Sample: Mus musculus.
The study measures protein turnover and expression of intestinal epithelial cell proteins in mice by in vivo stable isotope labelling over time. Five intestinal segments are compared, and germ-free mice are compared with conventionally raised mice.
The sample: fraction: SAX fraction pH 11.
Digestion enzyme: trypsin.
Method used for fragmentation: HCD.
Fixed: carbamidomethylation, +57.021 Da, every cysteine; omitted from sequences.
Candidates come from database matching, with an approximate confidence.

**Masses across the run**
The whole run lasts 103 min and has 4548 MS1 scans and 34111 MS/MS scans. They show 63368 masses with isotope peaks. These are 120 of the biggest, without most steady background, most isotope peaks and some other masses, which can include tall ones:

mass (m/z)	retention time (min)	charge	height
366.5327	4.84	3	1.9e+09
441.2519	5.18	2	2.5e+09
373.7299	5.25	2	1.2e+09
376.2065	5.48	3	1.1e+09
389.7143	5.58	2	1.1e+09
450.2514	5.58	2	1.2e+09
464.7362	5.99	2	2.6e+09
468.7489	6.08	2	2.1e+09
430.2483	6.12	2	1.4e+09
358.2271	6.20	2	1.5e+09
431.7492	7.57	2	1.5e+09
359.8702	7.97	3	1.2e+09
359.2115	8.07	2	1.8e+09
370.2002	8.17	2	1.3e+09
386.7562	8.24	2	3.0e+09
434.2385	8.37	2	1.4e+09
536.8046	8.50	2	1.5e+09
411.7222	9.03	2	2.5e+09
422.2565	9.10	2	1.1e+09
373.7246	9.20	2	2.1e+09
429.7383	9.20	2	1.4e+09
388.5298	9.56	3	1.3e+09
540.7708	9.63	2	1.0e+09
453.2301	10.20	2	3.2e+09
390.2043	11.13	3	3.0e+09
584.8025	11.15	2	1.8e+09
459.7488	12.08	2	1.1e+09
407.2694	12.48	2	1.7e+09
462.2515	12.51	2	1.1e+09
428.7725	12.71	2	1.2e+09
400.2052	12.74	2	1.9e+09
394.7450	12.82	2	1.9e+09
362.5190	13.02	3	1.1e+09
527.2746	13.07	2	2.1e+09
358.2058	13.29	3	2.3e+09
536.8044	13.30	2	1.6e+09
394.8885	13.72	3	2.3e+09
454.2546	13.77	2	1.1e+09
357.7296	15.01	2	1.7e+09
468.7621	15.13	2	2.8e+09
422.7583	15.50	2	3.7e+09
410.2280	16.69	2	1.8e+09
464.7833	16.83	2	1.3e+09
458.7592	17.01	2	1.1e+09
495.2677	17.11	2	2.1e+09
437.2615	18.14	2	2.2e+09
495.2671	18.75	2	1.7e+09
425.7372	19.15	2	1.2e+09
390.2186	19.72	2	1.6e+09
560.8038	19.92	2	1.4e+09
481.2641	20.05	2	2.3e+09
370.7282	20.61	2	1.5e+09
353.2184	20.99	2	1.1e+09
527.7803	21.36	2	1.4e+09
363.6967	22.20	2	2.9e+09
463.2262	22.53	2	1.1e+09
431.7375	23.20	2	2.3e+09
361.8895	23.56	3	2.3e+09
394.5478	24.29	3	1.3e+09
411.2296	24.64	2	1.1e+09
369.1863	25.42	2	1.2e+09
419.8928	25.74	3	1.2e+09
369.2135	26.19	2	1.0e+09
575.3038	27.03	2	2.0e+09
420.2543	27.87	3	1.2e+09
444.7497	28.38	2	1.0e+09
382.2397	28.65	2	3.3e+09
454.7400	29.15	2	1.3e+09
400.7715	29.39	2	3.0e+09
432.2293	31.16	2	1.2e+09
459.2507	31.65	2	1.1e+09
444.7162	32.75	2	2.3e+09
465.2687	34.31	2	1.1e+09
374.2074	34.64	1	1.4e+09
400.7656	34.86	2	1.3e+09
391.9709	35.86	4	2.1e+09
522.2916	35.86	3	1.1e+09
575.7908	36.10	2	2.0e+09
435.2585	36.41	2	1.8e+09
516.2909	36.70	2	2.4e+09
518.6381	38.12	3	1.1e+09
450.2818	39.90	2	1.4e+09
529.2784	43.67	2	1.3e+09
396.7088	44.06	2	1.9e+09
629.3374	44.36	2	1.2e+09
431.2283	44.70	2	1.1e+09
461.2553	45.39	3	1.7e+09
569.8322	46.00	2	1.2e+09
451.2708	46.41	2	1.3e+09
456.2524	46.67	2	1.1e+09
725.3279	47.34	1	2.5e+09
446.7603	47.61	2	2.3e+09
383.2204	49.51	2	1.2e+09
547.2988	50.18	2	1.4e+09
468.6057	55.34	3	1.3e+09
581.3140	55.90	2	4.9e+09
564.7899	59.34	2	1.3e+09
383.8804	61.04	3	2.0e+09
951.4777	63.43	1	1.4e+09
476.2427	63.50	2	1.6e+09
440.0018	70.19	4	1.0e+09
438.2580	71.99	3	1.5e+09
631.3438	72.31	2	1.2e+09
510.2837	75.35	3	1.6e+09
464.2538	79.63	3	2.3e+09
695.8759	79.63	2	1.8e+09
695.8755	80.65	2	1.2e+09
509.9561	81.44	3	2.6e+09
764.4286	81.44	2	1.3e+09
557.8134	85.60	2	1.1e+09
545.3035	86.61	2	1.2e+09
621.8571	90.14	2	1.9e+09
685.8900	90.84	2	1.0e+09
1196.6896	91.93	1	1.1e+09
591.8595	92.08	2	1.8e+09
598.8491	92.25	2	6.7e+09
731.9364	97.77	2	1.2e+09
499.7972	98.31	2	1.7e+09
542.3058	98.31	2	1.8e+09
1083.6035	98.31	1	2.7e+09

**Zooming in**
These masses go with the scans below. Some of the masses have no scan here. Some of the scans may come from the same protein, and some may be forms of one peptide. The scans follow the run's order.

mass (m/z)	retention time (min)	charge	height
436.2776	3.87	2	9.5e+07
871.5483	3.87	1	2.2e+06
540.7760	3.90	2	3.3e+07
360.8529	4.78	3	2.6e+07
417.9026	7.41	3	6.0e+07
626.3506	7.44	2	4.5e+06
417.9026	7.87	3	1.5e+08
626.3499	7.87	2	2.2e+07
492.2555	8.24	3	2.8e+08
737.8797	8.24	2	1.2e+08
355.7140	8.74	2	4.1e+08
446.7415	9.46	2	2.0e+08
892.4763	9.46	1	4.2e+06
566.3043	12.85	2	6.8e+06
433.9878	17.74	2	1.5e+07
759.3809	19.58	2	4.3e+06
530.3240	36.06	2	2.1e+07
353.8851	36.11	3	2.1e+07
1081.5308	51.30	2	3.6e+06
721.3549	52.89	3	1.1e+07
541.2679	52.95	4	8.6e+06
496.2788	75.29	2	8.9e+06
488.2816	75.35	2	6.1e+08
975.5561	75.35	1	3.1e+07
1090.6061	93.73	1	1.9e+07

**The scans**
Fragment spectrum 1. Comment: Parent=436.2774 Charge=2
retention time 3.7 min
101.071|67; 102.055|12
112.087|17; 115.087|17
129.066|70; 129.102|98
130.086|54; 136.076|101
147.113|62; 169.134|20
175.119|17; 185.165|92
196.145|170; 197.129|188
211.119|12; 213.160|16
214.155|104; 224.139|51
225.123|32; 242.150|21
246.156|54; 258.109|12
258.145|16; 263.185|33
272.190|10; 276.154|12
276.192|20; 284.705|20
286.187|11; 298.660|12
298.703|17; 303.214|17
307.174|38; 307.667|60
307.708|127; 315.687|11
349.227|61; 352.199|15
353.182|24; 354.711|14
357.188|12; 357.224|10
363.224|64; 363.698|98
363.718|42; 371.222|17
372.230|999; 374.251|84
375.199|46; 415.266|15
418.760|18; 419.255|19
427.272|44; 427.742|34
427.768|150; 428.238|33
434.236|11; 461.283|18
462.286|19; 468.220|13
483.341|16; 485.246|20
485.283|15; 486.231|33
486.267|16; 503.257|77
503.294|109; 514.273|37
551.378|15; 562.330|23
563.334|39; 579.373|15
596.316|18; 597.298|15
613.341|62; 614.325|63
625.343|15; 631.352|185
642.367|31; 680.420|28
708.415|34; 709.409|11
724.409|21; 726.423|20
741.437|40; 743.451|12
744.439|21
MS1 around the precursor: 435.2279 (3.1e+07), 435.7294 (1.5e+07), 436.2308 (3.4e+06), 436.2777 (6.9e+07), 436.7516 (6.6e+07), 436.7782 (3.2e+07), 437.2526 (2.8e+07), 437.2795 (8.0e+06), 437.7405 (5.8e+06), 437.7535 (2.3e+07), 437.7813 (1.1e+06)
Candidates: {"LVRRAEK": "probable, 90%"}
Interpreted peaks: 102.055 -> immonium E, 112.087 -> immonium R-NH3, 129.102 -> y1-H2O+, 130.086 -> y1-NH3+, 147.113 -> y1+, 185.165 -> a2+, 213.160 -> b2+, 258.145 -> y2-H2O+, 263.185 -> b4++, 276.154 -> y2+, 298.703 -> b5++, 354.711 -> b6-NH3++, 363.224 -> b6++, 371.222 -> y6-NH3++, 427.272 -> precursor-H2O++, 427.768 -> precursor-NH3++, 485.283 -> y4-H2O+, 486.267 -> y4-NH3+, 503.294 -> y4+, 579.373 -> b5-NH3+, 642.367 -> y5-NH3+, 708.415 -> b6-NH3+, 741.437 -> y6-NH3+

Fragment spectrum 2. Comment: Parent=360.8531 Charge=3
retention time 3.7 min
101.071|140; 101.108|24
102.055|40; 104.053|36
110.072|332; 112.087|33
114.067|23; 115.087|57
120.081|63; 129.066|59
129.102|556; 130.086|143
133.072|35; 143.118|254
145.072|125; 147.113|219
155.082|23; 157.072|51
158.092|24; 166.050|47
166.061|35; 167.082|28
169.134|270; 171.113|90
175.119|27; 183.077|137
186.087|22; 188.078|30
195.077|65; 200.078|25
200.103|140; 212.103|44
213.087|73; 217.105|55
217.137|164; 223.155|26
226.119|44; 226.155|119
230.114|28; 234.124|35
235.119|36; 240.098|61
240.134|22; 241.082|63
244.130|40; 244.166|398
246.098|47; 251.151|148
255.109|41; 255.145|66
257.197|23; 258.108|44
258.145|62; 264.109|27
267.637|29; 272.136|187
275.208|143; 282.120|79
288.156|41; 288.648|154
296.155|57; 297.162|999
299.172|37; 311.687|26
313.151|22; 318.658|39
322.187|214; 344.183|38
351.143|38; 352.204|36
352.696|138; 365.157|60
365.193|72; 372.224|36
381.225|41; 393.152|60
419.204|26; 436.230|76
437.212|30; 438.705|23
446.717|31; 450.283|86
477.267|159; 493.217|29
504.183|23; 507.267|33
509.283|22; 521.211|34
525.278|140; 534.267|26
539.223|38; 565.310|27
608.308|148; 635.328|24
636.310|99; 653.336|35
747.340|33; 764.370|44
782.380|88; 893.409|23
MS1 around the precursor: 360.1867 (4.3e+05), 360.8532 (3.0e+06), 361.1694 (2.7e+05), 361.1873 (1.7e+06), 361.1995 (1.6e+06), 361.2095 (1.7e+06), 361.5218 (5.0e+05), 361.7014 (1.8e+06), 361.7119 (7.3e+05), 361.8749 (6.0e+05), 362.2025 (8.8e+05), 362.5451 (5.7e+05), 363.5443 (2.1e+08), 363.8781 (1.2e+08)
Candidates: {"VAQEQGSHPK": "secure, 99%"}
Interpreted peaks: 101.071 -> immonium Q, 101.108 -> immonium K, 102.055 -> immonium E, 110.072 -> immonium H, 129.102 -> y1-H2O+, 130.086 -> y1-NH3+, 143.118 -> a2+, 147.113 -> y1+, 171.113 -> b2+, 226.119 -> y4-NH3++, 226.155 -> y2-H2O+, 244.166 -> y2+, 264.109 -> internal GSH-H2O, 282.120 -> internal GSH, 299.172 -> b3+, 318.658 -> y6-NH3++, 381.225 -> y3+, 446.717 -> y8-H2O++, 507.267 -> y5-H2O+, 525.278 -> y5+, 635.328 -> y6-H2O+, 636.310 -> y6-NH3+, 653.336 -> y6+, 764.370 -> y7-H2O+, 782.380 -> y7+, 893.409 -> y8-NH3+

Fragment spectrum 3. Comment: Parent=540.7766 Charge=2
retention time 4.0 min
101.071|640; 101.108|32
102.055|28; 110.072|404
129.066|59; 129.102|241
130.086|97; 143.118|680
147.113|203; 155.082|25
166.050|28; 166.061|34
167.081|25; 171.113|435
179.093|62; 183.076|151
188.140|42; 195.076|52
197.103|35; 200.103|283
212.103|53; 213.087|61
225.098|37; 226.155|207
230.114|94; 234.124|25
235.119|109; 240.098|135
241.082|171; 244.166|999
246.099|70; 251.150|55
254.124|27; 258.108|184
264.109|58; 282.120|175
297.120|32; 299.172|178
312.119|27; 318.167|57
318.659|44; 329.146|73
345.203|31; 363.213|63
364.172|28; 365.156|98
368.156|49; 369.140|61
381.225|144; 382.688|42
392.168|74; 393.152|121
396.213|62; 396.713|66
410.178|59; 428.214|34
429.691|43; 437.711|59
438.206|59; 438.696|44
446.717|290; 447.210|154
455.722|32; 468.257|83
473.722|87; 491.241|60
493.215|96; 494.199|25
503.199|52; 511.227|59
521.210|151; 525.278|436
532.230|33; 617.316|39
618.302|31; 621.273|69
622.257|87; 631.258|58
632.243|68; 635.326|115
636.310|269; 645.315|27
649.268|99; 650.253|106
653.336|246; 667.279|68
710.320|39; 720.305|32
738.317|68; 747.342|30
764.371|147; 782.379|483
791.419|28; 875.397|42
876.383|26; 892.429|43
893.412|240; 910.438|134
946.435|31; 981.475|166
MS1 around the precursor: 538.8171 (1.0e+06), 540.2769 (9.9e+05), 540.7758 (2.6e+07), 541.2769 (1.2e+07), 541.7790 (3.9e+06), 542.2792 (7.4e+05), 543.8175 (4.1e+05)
The same neutral mass as scan 2, in a different charge state and at about the same time. Shared peaks include scan 2's b2+, b3+, y1+, y2+, y3+, y5+, y6+ and y7+.
Candidates: {"VAQEQGSHPK": "secure, 99%"}
Interpreted peaks: 101.071 -> immonium Q, 101.108 -> immonium K, 102.055 -> immonium E, 110.072 -> immonium H, 129.102 -> y1-H2O+, 130.086 -> y1-NH3+, 143.118 -> a2+, 147.113 -> y1+, 171.113 -> b2+, 197.103 -> internal SH-CO, 200.103 -> internal AQ, 225.098 -> internal SH, 226.155 -> y2-H2O+, 230.114 -> internal QE-CO, 235.119 -> internal HP, 240.098 -> internal QE-H2O, 244.166 -> y2+, 258.108 -> internal QE, 264.109 -> internal GSH-H2O, 282.120 -> internal GSH, 299.172 -> b3+, 318.167 -> y6-H2O++, 318.659 -> y6-NH3++, 329.146 -> internal AQE, 363.213 -> y3-H2O+, 381.225 -> y3+, 382.688 -> y7-H2O++, 410.178 -> internal QGSH, 428.214 -> b4+, 446.717 -> y8-H2O++, 447.210 -> y8-NH3++, 455.722 -> y8++, 468.257 -> y4+, 491.241 -> y9++, 525.278 -> y5+, 635.326 -> y6-H2O+, 636.310 -> y6-NH3+, 653.336 -> y6+, 764.371 -> y7-H2O+, 782.379 -> y7+, 892.429 -> y8-H2O+, 893.412 -> y8-NH3+, 910.438 -> y8+, 981.475 -> y9+

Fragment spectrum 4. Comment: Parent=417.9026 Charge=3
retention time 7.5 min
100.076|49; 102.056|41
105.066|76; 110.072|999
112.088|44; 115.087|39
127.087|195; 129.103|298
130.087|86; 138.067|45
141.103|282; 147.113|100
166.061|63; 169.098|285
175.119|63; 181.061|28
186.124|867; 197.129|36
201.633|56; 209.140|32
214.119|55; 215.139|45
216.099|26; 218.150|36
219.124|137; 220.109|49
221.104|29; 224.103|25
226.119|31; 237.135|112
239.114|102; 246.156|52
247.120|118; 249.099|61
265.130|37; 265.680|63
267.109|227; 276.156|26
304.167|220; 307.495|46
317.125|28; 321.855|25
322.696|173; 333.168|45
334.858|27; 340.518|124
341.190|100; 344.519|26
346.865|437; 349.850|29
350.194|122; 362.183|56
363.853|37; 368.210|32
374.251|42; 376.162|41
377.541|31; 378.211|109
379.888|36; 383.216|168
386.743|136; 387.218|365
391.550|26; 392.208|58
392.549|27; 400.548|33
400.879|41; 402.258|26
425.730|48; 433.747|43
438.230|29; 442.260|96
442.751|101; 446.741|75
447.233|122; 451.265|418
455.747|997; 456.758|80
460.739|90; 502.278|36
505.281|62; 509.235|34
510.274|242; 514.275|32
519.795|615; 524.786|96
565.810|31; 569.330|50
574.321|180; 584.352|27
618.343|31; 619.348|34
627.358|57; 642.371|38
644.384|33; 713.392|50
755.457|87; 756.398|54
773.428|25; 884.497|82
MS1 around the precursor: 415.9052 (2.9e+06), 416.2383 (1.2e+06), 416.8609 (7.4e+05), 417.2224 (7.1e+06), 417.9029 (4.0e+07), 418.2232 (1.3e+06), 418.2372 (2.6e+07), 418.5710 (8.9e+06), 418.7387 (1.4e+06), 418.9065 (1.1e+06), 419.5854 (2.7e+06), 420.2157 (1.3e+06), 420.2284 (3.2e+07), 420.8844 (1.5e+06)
Candidates: {"NVHELERARK": "secure, 99%"}
Interpreted peaks: 102.056 -> immonium E, 110.072 -> immonium H, 112.088 -> immonium R-NH3, 129.103 -> y1-H2O+, 130.087 -> y1-NH3+, 147.113 -> y1+, 186.124 -> a2+, 214.119 -> b2+, 265.680 -> y4++, 333.168 -> b3-H2O+, 346.865 -> y8+++, 374.251 -> y3+, 379.888 -> y9+++, 386.743 -> y6++, 442.260 -> y7-H2O++, 442.751 -> y7-NH3++, 451.265 -> y7++, 509.235 -> internal HELE, 519.795 -> y8++, 569.330 -> y9++, 642.371 -> y5-NH3+, 755.457 -> y6-NH3+, 884.497 -> y7-NH3+

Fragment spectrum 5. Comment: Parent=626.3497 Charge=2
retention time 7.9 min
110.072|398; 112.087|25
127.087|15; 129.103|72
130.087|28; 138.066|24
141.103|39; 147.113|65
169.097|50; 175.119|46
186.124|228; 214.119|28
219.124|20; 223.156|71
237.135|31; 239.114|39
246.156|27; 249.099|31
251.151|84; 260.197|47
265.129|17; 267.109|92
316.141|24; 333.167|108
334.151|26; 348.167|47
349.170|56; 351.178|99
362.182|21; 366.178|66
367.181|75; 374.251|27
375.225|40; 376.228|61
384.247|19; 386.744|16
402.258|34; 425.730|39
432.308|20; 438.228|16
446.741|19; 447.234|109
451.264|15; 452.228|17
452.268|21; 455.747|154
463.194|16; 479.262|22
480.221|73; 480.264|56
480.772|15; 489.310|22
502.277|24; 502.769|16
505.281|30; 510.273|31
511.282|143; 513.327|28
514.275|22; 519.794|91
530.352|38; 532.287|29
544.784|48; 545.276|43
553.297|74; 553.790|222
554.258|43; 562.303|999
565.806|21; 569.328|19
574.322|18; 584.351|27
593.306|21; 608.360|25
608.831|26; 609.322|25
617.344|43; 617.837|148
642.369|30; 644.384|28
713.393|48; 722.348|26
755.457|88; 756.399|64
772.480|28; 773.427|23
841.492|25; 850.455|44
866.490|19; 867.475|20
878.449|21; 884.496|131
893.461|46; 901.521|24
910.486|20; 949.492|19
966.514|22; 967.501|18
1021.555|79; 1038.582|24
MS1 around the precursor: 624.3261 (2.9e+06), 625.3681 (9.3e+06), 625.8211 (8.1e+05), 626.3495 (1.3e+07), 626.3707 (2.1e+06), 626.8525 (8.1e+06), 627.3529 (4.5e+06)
Same neutral mass as scan 4, at another charge and at about the same time. Shared peaks include scan 4's b2+, y1+, y3+, y6++, y7++, y8++ and y9++.
Candidates: {"NVHELERARK": "secure, 99%"}
Interpreted peaks: 110.072 -> immonium H, 112.087 -> immonium R-NH3, 129.103 -> y1-H2O+, 130.087 -> y1-NH3+, 147.113 -> y1+, 186.124 -> a2+, 214.119 -> b2+, 333.167 -> b3-H2O+, 334.151 -> b3-NH3+, 348.167 -> internal VHE-H2O, 351.178 -> b3+, 366.178 -> internal VHE, 374.251 -> y3+, 384.247 -> internal RAR, 386.744 -> y6++, 451.264 -> y7++, 452.228 -> a4+, 463.194 -> b4-NH3+, 479.262 -> internal VHEL, 480.221 -> b4+, 511.282 -> y8-NH3++, 513.327 -> y4-NH3+, 519.794 -> y8++, 530.352 -> y4+, 544.784 -> b9-NH3++, 553.297 -> b9++, 569.328 -> y9++, 593.306 -> b5+, 617.344 -> precursor-H2O++, 617.837 -> precursor-NH3++, 642.369 -> y5-NH3+, 722.348 -> b6+, 755.457 -> y6-NH3+, 772.480 -> y6+, 850.455 -> a7+, 878.449 -> b7+, 884.496 -> y7-NH3+, 901.521 -> y7+, 949.492 -> b8+, 1021.555 -> y8-NH3+, 1038.582 -> y8+

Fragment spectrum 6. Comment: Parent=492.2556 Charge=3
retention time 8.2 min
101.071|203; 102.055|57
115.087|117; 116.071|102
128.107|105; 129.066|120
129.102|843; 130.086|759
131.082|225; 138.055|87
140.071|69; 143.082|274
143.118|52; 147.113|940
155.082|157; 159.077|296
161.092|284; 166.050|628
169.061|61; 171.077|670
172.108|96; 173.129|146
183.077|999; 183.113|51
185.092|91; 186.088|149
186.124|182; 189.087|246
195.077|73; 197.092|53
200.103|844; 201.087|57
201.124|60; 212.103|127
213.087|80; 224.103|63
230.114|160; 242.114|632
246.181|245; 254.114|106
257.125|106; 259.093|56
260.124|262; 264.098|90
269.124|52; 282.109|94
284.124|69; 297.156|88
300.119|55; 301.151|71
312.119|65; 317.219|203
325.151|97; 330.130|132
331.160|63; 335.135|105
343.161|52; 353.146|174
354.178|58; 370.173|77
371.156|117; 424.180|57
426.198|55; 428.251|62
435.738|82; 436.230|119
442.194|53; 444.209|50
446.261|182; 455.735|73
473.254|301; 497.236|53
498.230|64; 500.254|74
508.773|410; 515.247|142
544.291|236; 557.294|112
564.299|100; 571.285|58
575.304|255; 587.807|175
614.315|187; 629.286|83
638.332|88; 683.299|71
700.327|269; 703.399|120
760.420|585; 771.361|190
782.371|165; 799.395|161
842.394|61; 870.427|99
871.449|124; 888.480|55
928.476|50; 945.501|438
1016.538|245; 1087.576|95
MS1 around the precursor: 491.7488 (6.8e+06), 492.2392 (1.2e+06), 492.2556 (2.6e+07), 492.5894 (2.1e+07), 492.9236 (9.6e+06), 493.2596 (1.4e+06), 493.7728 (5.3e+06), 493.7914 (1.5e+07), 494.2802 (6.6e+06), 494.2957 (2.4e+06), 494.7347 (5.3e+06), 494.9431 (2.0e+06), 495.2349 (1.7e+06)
Candidates: {"AQTSAAGQGKEEAVK": "secure, 99%"}
Interpreted peaks: 101.071 -> immonium Q, 102.055 -> immonium E, 115.087 -> internal AA-CO, 129.066 -> internal AG, 129.102 -> y1-H2O+, 130.086 -> y1-NH3+, 131.082 -> internal SA-CO, 143.082 -> internal AA, 147.113 -> y1+, 159.077 -> internal SA, 161.092 -> internal TS-CO, 171.077 -> internal TS-H2O, 172.108 -> a2+, 183.077 -> b2-NH3+, 186.088 -> internal GQ, 186.124 -> internal GK, 189.087 -> internal TS, 200.103 -> b2+, 201.087 -> internal EA, 212.103 -> internal QT-H2O, 230.114 -> internal QT, 242.114 -> internal TSA-H2O, 246.181 -> y2+, 257.125 -> internal AGQ, 259.093 -> internal EE, 260.124 -> internal TSA, 284.124 -> b3-NH3+, 301.151 -> b3+, 312.119 -> internal EEA-H2O, 317.219 -> y3+, 330.130 -> internal EEA, 331.160 -> internal TSAA, 370.173 -> b4-H2O+, 371.156 -> b4-NH3+, 428.251 -> y4-H2O+, 435.738 -> y8-H2O++, 436.230 -> y8-NH3++, 442.194 -> b5-NH3+, 444.209 -> internal GKEE, 446.261 -> y4+, 473.254 -> y9++, 508.773 -> y10++, 515.247 -> b11++, 544.291 -> y11++, 557.294 -> y5-H2O+, 575.304 -> y5+, 587.807 -> y12++, 638.332 -> y13++, 703.399 -> y6+, 760.420 -> y7+, 871.449 -> y8-NH3+, 888.480 -> y8+, 928.476 -> y9-NH3+, 945.501 -> y9+, 1016.538 -> y10+, 1087.576 -> y11+

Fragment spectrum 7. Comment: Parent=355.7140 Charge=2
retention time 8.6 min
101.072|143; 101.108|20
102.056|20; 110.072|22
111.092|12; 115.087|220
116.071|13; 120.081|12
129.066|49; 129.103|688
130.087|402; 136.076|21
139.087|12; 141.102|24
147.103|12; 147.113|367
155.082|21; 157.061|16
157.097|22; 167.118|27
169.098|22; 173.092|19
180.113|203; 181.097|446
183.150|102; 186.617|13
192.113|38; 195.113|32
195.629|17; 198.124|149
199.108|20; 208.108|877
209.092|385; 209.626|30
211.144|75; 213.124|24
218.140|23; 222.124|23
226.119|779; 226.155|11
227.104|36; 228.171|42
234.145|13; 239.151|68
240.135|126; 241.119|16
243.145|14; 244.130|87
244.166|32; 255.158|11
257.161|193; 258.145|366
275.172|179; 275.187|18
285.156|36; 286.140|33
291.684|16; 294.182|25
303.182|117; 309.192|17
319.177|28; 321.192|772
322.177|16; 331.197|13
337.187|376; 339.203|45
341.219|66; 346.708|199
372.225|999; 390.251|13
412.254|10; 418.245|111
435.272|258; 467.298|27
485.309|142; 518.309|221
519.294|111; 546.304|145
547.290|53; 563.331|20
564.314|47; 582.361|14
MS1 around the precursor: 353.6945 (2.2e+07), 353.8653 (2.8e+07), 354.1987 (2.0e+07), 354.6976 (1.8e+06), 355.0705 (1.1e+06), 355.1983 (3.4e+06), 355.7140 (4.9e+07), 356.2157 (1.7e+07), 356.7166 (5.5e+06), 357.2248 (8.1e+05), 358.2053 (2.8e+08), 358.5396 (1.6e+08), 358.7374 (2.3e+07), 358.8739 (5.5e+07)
Candidates: {"GPPKSPK": "uncertain, 45%", "KSPGPPK": "outside chance, 10%"}
More than one sequence is compatible with the scan.
Interpreted peaks (best match): 101.108 -> immonium K, 129.103 -> y1-H2O+, 130.087 -> y1-NH3+, 147.113 -> y1+, 155.082 -> b2+, 226.155 -> y2-H2O+, 244.166 -> y2+, 331.197 -> y3+, 346.708 -> precursor-H2O++, 546.304 -> b6-H2O+, 547.290 -> b6-NH3+, 564.314 -> b6+

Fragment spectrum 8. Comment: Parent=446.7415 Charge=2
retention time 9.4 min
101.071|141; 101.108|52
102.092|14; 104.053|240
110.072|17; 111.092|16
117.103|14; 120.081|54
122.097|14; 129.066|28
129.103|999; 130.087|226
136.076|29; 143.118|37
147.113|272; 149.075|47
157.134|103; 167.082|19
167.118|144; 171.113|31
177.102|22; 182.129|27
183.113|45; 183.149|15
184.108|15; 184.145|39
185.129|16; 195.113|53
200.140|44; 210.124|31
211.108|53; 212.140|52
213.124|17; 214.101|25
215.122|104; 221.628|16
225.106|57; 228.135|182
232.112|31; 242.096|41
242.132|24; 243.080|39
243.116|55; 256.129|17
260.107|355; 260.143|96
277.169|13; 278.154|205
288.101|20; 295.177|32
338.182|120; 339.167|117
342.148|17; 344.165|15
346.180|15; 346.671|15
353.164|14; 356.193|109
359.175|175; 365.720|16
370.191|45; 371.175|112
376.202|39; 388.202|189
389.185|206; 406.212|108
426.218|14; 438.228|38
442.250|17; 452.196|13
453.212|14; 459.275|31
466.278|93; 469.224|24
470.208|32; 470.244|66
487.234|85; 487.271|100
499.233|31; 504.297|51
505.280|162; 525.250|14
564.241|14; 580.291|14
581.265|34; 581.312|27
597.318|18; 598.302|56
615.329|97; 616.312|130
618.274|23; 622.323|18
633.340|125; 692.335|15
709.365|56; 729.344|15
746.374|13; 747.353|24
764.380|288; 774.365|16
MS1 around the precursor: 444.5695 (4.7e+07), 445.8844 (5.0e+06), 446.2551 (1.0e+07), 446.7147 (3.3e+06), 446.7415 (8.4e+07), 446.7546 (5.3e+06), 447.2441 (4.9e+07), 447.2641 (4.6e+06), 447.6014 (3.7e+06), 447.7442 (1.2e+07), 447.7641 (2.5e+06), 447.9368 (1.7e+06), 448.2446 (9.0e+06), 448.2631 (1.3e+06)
Candidates: {"KMQVQMK": "secure, 99%"}
Interpreted peaks: 101.071 -> immonium Q, 101.108 -> a1+, 104.053 -> immonium M, 129.103 -> y1-H2O+, 130.087 -> y1-NH3+, 147.113 -> y1+, 200.140 -> internal QV-CO, 228.135 -> internal QV, 232.112 -> internal MQ-CO, 242.132 -> b2-H2O+, 243.116 -> b2-NH3+, 260.107 -> internal MQ, 260.143 -> b2+, 278.154 -> y2+, 356.193 -> internal QVQ, 359.175 -> internal MQV, 370.191 -> b3-H2O+, 371.175 -> b3-NH3+, 388.202 -> b3+, 389.185 -> y3-NH3+, 406.212 -> y3+, 438.228 -> precursor-NH3++, 459.275 -> a4+, 470.244 -> b4-NH3+, 487.234 -> internal MQVQ, 487.271 -> b4+, 505.280 -> y4+, 597.318 -> b5-H2O+, 598.302 -> b5-NH3+, 615.329 -> b5+, 616.312 -> y5-NH3+, 633.340 -> y5+, 729.344 -> b6-NH3+, 746.374 -> b6+, 747.353 -> y6-NH3+, 764.380 -> y6+

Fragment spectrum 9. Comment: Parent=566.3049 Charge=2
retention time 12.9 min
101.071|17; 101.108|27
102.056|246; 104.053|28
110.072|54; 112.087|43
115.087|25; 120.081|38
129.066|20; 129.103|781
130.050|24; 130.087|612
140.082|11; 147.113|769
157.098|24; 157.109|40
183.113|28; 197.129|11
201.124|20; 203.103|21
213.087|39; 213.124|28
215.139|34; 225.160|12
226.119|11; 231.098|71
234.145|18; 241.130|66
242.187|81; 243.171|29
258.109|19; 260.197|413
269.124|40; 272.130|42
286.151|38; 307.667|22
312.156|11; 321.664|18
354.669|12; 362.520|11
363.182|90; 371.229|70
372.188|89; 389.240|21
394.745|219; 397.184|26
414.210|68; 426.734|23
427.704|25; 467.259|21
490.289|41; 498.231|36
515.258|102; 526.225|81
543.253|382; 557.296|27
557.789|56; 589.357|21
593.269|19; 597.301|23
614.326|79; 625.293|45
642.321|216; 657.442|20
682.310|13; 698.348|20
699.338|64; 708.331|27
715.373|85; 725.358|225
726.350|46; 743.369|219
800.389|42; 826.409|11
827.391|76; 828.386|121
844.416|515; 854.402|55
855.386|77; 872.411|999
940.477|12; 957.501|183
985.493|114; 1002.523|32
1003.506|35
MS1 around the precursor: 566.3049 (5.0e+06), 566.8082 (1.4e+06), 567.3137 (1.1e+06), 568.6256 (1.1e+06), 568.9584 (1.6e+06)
Candidates: {"REQEVTELK": "secure, 99%"}
Interpreted peaks: 101.071 -> immonium Q, 101.108 -> immonium K, 102.056 -> immonium E, 112.087 -> immonium R-NH3, 129.103 -> y1-H2O+, 130.087 -> y1-NH3+, 147.113 -> y1+, 183.113 -> internal VT-H2O, 201.124 -> internal VT, 203.103 -> internal TE-CO, 213.087 -> internal TE-H2O, 231.098 -> internal TE, 242.187 -> y2-H2O+, 243.171 -> y2-NH3+, 258.109 -> internal EQ, 260.197 -> y2+, 269.124 -> b2-NH3+, 272.130 -> b4++, 286.151 -> b2+, 321.664 -> b5++, 363.182 -> b6-H2O++, 371.229 -> y3-H2O+, 372.188 -> b6++, 389.240 -> y3+, 397.184 -> b3-NH3+, 414.210 -> b3+, 427.704 -> b7-H2O++, 490.289 -> y4+, 515.258 -> a4+, 526.225 -> b4-NH3+, 543.253 -> b4+, 557.296 -> precursor-H2O++, 557.789 -> precursor-NH3++, 589.357 -> y5+, 614.326 -> a5+, 625.293 -> b5-NH3+, 642.321 -> b5+, 715.373 -> a6+, 725.358 -> b6-H2O+, 743.369 -> b6+, 844.416 -> a7+, 854.402 -> b7-H2O+, 855.386 -> b7-NH3+, 872.411 -> b7+, 957.501 -> a8+, 985.493 -> b8+

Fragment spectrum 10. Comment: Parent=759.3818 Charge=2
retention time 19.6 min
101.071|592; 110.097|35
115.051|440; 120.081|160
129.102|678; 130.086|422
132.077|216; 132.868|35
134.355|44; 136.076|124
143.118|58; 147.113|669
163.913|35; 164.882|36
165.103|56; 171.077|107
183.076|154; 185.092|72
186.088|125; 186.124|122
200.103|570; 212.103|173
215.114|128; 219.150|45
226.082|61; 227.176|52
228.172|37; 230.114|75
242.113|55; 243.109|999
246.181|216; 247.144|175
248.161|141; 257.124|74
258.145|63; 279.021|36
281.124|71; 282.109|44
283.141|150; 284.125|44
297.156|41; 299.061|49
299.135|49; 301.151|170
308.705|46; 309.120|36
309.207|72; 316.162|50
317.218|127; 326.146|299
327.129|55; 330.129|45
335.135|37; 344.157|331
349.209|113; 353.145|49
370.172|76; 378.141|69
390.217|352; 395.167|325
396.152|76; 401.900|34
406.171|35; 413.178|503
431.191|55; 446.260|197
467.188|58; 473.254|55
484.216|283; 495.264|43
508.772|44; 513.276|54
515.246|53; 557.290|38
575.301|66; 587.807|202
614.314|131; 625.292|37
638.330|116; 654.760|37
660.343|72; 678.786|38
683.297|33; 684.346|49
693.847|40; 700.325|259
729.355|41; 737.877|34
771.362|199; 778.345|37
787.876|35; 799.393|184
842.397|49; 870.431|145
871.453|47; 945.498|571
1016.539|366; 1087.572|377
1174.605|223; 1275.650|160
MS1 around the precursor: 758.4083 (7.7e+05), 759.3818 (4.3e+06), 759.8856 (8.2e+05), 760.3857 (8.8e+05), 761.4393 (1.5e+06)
Relative to scan 6, this peptide measures about 43.00 Da heavier. The peaks in common include scan 6's y5+, y9+, y9++, y10+, y10++, y11+, y12++ and y13++. Shifted by that mass: that scan's b2+ to 243.109, b3+ to 344.157.
Candidates: {"[Carbamyl]-AQTSAAGQGKEEAVK": "probable, 90%"}
Interpreted peaks: 101.071 -> immonium Q, 115.051 -> b1+, 129.102 -> y1-H2O+, 130.086 -> y1-NH3+, 147.113 -> y1+, 186.088 -> internal GQ, 186.124 -> internal GK, 200.103 -> internal AAG, 212.103 -> internal QT-H2O, 215.114 -> a2+, 226.082 -> b2-NH3+, 228.172 -> y2-H2O+, 230.114 -> internal QT, 243.109 -> b2+, 246.181 -> y2+, 257.124 -> internal AGQ, 258.145 -> internal KE, 316.162 -> a3+, 317.218 -> y3+, 326.146 -> b3-H2O+, 327.129 -> b3-NH3+, 330.129 -> internal EEA, 344.157 -> b3+, 413.178 -> b4-H2O+, 431.191 -> b4+, 446.260 -> y4+, 473.254 -> y9++, 484.216 -> b5-H2O+, 508.772 -> y10++, 557.290 -> y5-H2O+, 575.301 -> y5+, 587.807 -> y12++, 638.330 -> y13++, 693.847 -> y14-NH3++, 871.453 -> y8-NH3+, 945.498 -> y9+, 1016.539 -> y10+, 1087.572 -> y11+, 1174.605 -> y12+, 1275.650 -> y13+

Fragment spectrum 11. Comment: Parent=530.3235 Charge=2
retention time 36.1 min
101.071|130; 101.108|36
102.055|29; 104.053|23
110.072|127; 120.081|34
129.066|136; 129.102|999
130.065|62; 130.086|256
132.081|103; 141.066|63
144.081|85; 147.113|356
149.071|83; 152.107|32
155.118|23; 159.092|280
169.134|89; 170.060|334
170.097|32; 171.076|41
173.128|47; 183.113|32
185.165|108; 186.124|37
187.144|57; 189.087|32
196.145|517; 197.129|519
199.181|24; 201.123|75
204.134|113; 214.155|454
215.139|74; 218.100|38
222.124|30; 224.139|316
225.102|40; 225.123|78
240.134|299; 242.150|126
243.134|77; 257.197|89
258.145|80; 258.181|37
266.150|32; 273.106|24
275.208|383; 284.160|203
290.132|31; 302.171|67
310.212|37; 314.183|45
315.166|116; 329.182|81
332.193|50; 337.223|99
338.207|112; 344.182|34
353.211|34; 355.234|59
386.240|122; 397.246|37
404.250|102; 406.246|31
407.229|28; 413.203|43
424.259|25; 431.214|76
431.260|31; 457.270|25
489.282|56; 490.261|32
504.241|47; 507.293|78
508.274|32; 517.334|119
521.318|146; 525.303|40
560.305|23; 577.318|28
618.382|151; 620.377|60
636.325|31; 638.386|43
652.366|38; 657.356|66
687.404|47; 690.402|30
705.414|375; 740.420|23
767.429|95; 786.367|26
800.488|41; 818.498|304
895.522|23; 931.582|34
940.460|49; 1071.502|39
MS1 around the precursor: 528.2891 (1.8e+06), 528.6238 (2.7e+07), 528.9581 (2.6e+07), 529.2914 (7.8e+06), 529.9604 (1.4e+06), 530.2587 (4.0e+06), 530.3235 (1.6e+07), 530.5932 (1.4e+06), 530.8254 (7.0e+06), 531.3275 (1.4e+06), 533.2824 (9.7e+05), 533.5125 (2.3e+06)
Candidates: {"QLLSTLEKK": "secure, 99%"}
Interpreted peaks: 101.071 -> a1+, 101.108 -> immonium K, 102.055 -> immonium E, 129.102 -> y1-H2O+, 130.086 -> y1-NH3+, 147.113 -> y1+, 214.155 -> a2+, 224.139 -> b2-H2O+, 225.123 -> b2-NH3+, 242.150 -> b2+, 257.197 -> y2-H2O+, 258.181 -> y2-NH3+, 275.208 -> y2+, 284.160 -> internal LST-H2O, 302.171 -> internal LST, 337.223 -> b3-H2O+, 338.207 -> b3-NH3+, 344.182 -> internal TLE, 353.211 -> y6++, 355.234 -> b3+, 386.240 -> y3-H2O+, 404.250 -> y3+, 424.259 -> b4-H2O+, 431.214 -> internal STLE, 457.270 -> b8++, 517.334 -> y4+, 521.318 -> precursor-H2O++, 525.303 -> b5-H2O+, 618.382 -> y5+, 638.386 -> b6-H2O+, 687.404 -> y6-H2O+, 705.414 -> y6+, 767.429 -> b7-H2O+, 800.488 -> y7-H2O+, 818.498 -> y7+, 895.522 -> b8-H2O+, 931.582 -> y8+

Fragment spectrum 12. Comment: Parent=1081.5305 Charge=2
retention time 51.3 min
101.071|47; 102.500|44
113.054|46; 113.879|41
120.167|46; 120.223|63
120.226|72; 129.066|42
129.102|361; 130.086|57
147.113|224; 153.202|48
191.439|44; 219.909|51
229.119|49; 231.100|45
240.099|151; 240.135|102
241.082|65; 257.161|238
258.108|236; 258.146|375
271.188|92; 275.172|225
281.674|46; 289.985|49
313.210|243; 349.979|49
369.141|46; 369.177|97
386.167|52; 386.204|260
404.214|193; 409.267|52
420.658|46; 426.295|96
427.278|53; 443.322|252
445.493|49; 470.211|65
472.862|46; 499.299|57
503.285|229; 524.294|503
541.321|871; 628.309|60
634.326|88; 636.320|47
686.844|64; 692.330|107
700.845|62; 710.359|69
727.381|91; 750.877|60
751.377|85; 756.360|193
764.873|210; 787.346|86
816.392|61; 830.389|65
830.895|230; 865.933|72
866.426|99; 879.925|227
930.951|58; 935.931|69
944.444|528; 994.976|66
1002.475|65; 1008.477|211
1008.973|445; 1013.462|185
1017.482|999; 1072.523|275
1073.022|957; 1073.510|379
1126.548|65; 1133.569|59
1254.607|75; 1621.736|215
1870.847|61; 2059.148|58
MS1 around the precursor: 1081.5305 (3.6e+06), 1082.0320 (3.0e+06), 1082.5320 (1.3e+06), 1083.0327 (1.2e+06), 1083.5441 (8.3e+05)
Candidates: {"RRLDGESSELQEQMVEQK": "secure, 99%"}
Interpreted peaks: 101.071 -> immonium Q, 129.102 -> y1-H2O+, 130.086 -> y1-NH3+, 147.113 -> y1+, 229.119 -> internal LD, 240.099 -> internal QE-H2O, 257.161 -> y2-H2O+, 258.108 -> internal QE, 258.146 -> y2-NH3+, 275.172 -> y2+, 313.210 -> b2+, 386.167 -> internal QEQ, 386.204 -> y3-H2O+, 404.214 -> y3+, 409.267 -> b3-NH3+, 426.295 -> b3+, 503.285 -> y4+, 524.294 -> b4-NH3+, 541.321 -> b4+, 634.326 -> y5+, 636.320 -> b11++, 692.330 -> b12-NH3++, 700.845 -> b12++, 710.359 -> b6-NH3+, 727.381 -> b6+, 756.360 -> b13-NH3++, 764.873 -> b13++, 830.389 -> b14++, 879.925 -> b15++, 935.931 -> b16-NH3++, 944.444 -> b16++, 994.976 -> y17-NH3++, 1008.477 -> b17++, 1008.973 -> b17++ iso1, 1013.462 -> b9-NH3+, 1072.523 -> precursor-H2O++, 1073.022 -> precursor-NH3++, 1126.548 -> b10-NH3+, 1254.607 -> b11-NH3+, 1621.736 -> y14+, 1870.847 -> b16-NH3+

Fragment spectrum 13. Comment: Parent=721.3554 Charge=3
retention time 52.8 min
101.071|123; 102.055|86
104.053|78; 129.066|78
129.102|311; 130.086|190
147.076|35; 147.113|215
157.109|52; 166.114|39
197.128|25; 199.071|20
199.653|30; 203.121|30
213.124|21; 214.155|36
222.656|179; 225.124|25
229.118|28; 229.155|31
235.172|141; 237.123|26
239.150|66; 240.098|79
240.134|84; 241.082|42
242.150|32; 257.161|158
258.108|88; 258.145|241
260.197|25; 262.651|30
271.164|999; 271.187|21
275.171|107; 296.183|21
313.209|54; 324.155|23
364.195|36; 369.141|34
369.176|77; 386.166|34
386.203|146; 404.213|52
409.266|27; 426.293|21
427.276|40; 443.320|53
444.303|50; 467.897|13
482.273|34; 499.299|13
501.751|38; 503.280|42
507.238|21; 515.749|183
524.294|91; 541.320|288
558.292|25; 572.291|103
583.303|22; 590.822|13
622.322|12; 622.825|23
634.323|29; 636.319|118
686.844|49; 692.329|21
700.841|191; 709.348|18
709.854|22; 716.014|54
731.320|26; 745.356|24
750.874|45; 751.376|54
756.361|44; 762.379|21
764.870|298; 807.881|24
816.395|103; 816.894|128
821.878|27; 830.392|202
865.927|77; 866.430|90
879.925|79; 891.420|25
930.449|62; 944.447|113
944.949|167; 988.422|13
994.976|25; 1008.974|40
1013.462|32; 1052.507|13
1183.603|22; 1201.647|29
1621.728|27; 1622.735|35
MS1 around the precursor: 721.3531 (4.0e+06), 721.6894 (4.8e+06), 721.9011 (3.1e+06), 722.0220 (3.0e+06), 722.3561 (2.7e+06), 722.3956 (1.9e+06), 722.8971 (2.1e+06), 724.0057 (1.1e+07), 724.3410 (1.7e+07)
The same neutral mass as scan 12, in a different charge state. The peaks in common include scan 12's b15++, b16++, y1+, y2+, y3+, y4+, y5+ and y14+.
Candidates: {"RRLDGESSELQEQMVEQK": "secure, 99%"}
Interpreted peaks: 101.071 -> immonium Q, 102.055 -> immonium E, 104.053 -> immonium M, 129.102 -> y1-H2O+, 130.086 -> y1-NH3+, 147.113 -> y1+, 157.109 -> b2++, 214.155 -> internal LQ-CO, 229.118 -> internal LD, 240.098 -> internal QE-H2O, 242.150 -> internal LQ, 257.161 -> y2-H2O+, 258.108 -> internal QE, 258.145 -> y2-NH3+, 262.651 -> b4-NH3++, 271.164 -> b4++, 275.171 -> y2+, 296.183 -> b2-NH3+, 313.209 -> b2+, 364.195 -> b6++, 386.166 -> internal QEQ, 386.203 -> y3-H2O+, 404.213 -> y3+, 409.266 -> b3-NH3+, 426.293 -> b3+, 503.280 -> y4+, 507.238 -> b9-NH3++, 515.749 -> b9++, 524.294 -> b4-NH3+, 541.320 -> b4+, 572.291 -> b10++, 634.323 -> y5+, 636.319 -> b11++, 692.329 -> b12-NH3++, 700.841 -> b12++, 745.356 -> y6-NH3+, 756.361 -> b13-NH3++, 762.379 -> y6+, 764.870 -> b13++, 821.878 -> b14-NH3++, 830.392 -> b14++, 879.925 -> b15++, 891.420 -> y7+, 944.447 -> b16++, 944.949 -> b16++ iso1, 1013.462 -> b9-NH3+, 1621.728 -> y14+, 1622.735 -> y14+ iso1

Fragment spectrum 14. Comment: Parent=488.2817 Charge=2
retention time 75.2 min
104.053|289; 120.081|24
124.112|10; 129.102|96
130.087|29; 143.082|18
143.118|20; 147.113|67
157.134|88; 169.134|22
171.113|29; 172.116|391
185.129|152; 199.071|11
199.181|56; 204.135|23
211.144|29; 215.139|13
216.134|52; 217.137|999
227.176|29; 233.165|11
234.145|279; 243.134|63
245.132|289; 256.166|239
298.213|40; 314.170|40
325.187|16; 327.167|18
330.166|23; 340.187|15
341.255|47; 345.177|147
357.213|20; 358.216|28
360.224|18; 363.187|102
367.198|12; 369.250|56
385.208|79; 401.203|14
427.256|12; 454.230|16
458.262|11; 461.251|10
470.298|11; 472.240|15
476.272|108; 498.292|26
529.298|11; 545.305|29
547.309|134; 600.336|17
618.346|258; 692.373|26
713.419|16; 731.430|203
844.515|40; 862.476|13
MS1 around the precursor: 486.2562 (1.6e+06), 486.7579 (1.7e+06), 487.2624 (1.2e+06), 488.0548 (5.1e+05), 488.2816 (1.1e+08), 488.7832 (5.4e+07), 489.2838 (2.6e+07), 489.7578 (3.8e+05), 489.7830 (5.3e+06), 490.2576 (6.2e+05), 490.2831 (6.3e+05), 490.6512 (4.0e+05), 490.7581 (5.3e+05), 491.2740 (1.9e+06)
Candidates: {"MLIAALESK": "secure, 99%"}
Interpreted peaks: 104.053 -> immonium M, 129.102 -> y1-H2O+, 130.087 -> y1-NH3+, 143.082 -> internal AA, 147.113 -> y1+, 157.134 -> internal IA-CO, 185.129 -> internal IA, 199.181 -> internal LI-CO, 215.139 -> internal LE-CO, 216.134 -> y2-H2O+, 217.137 -> a2+, 227.176 -> internal LI, 234.145 -> y2+, 243.134 -> internal LE, 245.132 -> b2+, 256.166 -> internal IAA, 298.213 -> internal LIA, 314.170 -> internal ALE, 330.166 -> internal LES, 345.177 -> y3-H2O+, 357.213 -> y7-H2O++, 358.216 -> b3+, 363.187 -> y3+, 369.250 -> internal LIAA, 385.208 -> internal AALE, 401.203 -> internal ALES, 458.262 -> y4-H2O+, 476.272 -> y4+, 529.298 -> y5-H2O+, 547.309 -> y5+, 600.336 -> y6-H2O+, 618.346 -> y6+, 713.419 -> y7-H2O+, 731.430 -> y7+, 844.515 -> y8+

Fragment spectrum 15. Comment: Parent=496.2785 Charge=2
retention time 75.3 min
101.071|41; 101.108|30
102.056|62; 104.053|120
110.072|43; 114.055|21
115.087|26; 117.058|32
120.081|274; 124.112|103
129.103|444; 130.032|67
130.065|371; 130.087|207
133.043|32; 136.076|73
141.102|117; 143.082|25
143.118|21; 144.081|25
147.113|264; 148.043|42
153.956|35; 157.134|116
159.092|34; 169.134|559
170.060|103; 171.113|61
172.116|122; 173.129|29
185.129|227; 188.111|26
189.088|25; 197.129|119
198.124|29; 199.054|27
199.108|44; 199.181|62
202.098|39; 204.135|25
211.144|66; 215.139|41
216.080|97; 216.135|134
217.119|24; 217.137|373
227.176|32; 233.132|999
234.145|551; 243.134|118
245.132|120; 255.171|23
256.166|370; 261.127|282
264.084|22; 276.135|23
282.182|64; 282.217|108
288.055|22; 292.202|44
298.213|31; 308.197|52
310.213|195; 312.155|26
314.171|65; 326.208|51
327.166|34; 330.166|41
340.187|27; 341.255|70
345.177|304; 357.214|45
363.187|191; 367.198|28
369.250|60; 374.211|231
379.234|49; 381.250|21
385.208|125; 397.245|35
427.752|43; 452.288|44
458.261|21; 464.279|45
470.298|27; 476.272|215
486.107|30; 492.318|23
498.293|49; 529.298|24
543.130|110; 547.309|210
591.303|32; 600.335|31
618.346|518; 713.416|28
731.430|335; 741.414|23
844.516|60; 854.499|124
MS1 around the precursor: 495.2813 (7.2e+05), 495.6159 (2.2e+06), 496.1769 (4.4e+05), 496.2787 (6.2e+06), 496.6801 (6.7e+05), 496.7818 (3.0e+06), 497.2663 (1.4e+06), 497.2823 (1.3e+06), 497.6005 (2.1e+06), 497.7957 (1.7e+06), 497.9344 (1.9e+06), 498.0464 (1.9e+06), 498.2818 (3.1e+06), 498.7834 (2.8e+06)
Compared with scan 14, this peptide measures about 15.99 Da heavier. The peaks in common include that scan's y1+, y2+, y3+, y4+, y5+, y6+, y7+ and y8+. Shifted by that mass: scan 14's b2+ to 261.127, b3+ to 374.211.
Candidates: {"M[Oxidation]LIAALESK": "secure, 99%"}
Interpreted peaks: 101.108 -> immonium K, 102.056 -> immonium E, 104.053 -> immonium M, 115.087 -> internal AA-CO, 129.103 -> y1-H2O+, 130.087 -> y1-NH3+, 143.082 -> internal AA, 147.113 -> y1+, 157.134 -> internal IA-CO, 185.129 -> internal IA, 197.129 -> b2-CH4SO+, 199.181 -> internal LI-CO, 215.139 -> internal LE-CO, 216.135 -> y2-H2O+, 217.119 -> y2-NH3+, 227.176 -> internal LI, 233.132 -> a2+, 234.145 -> y2+, 243.134 -> internal LE, 256.166 -> internal IAA, 261.127 -> b2+, 298.213 -> internal LIA, 310.213 -> b3-CH4SO+, 312.155 -> internal LES-H2O, 314.171 -> internal ALE, 330.166 -> internal LES, 345.177 -> y3-H2O+, 357.214 -> y7-H2O++, 363.187 -> y3+, 369.250 -> internal LIAA, 374.211 -> b3+, 381.250 -> b4-CH4SO+, 385.208 -> internal AALE, 452.288 -> b5-CH4SO+, 458.261 -> y4-H2O+, 464.279 -> precursor-CH4SO++, 476.272 -> y4+, 529.298 -> y5-H2O+, 547.309 -> y5+, 600.335 -> y6-H2O+, 618.346 -> y6+, 713.416 -> y7-H2O+, 731.430 -> y7+, 844.516 -> y8+

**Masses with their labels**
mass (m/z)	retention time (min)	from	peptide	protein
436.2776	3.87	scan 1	LVRRAEK	Myh14
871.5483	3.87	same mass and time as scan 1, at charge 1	LVRRAEK	Myh14
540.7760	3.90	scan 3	VAQEQGSHPK	Myh14
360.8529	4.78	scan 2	VAQEQGSHPK	Myh14
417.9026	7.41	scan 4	NVHELERARK	Myh14
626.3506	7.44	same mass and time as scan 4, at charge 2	NVHELERARK	Myh14
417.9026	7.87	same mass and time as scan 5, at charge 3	NVHELERARK	Myh14
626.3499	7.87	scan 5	NVHELERARK	Myh14
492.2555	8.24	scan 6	AQTSAAGQGKEEAVK	Myh14
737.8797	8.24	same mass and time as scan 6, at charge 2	AQTSAAGQGKEEAVK	Myh14
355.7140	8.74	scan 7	GPPKSPK (only a guess)	-
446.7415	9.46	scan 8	KMQVQMK	Myh14
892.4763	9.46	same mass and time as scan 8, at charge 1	KMQVQMK	Myh14
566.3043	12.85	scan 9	REQEVTELK	Myh14
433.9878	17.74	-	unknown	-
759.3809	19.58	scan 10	[Carbamyl]-AQTSAAGQGKEEAVK	Myh14
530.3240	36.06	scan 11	QLLSTLEKK	Myh14
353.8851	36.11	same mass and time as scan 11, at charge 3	QLLSTLEKK	Myh14
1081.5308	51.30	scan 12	RRLDGESSELQEQMVEQK	Myh14
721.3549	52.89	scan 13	RRLDGESSELQEQMVEQK	Myh14
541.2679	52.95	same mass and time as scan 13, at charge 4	RRLDGESSELQEQMVEQK	Myh14
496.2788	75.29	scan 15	M[Oxidation]LIAALESK	Myh14
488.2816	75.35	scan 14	MLIAALESK	Myh14
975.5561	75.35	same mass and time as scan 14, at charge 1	MLIAALESK	Myh14
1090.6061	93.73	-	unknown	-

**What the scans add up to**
- Scans 1, 2, 3, 4, 5, 6, 8, 9, 10, 11, 12, 13, 14 and 15: 9 peptides of Myosin-14 (Myh14, Q6URW6). These scans cover residues 576-585, 1079-1096, 1193-1201, 1462-1470, 1547-1556, 1652-1666, 1670-1676, 1835-1843 and 1864-1870 of its 2000 residues.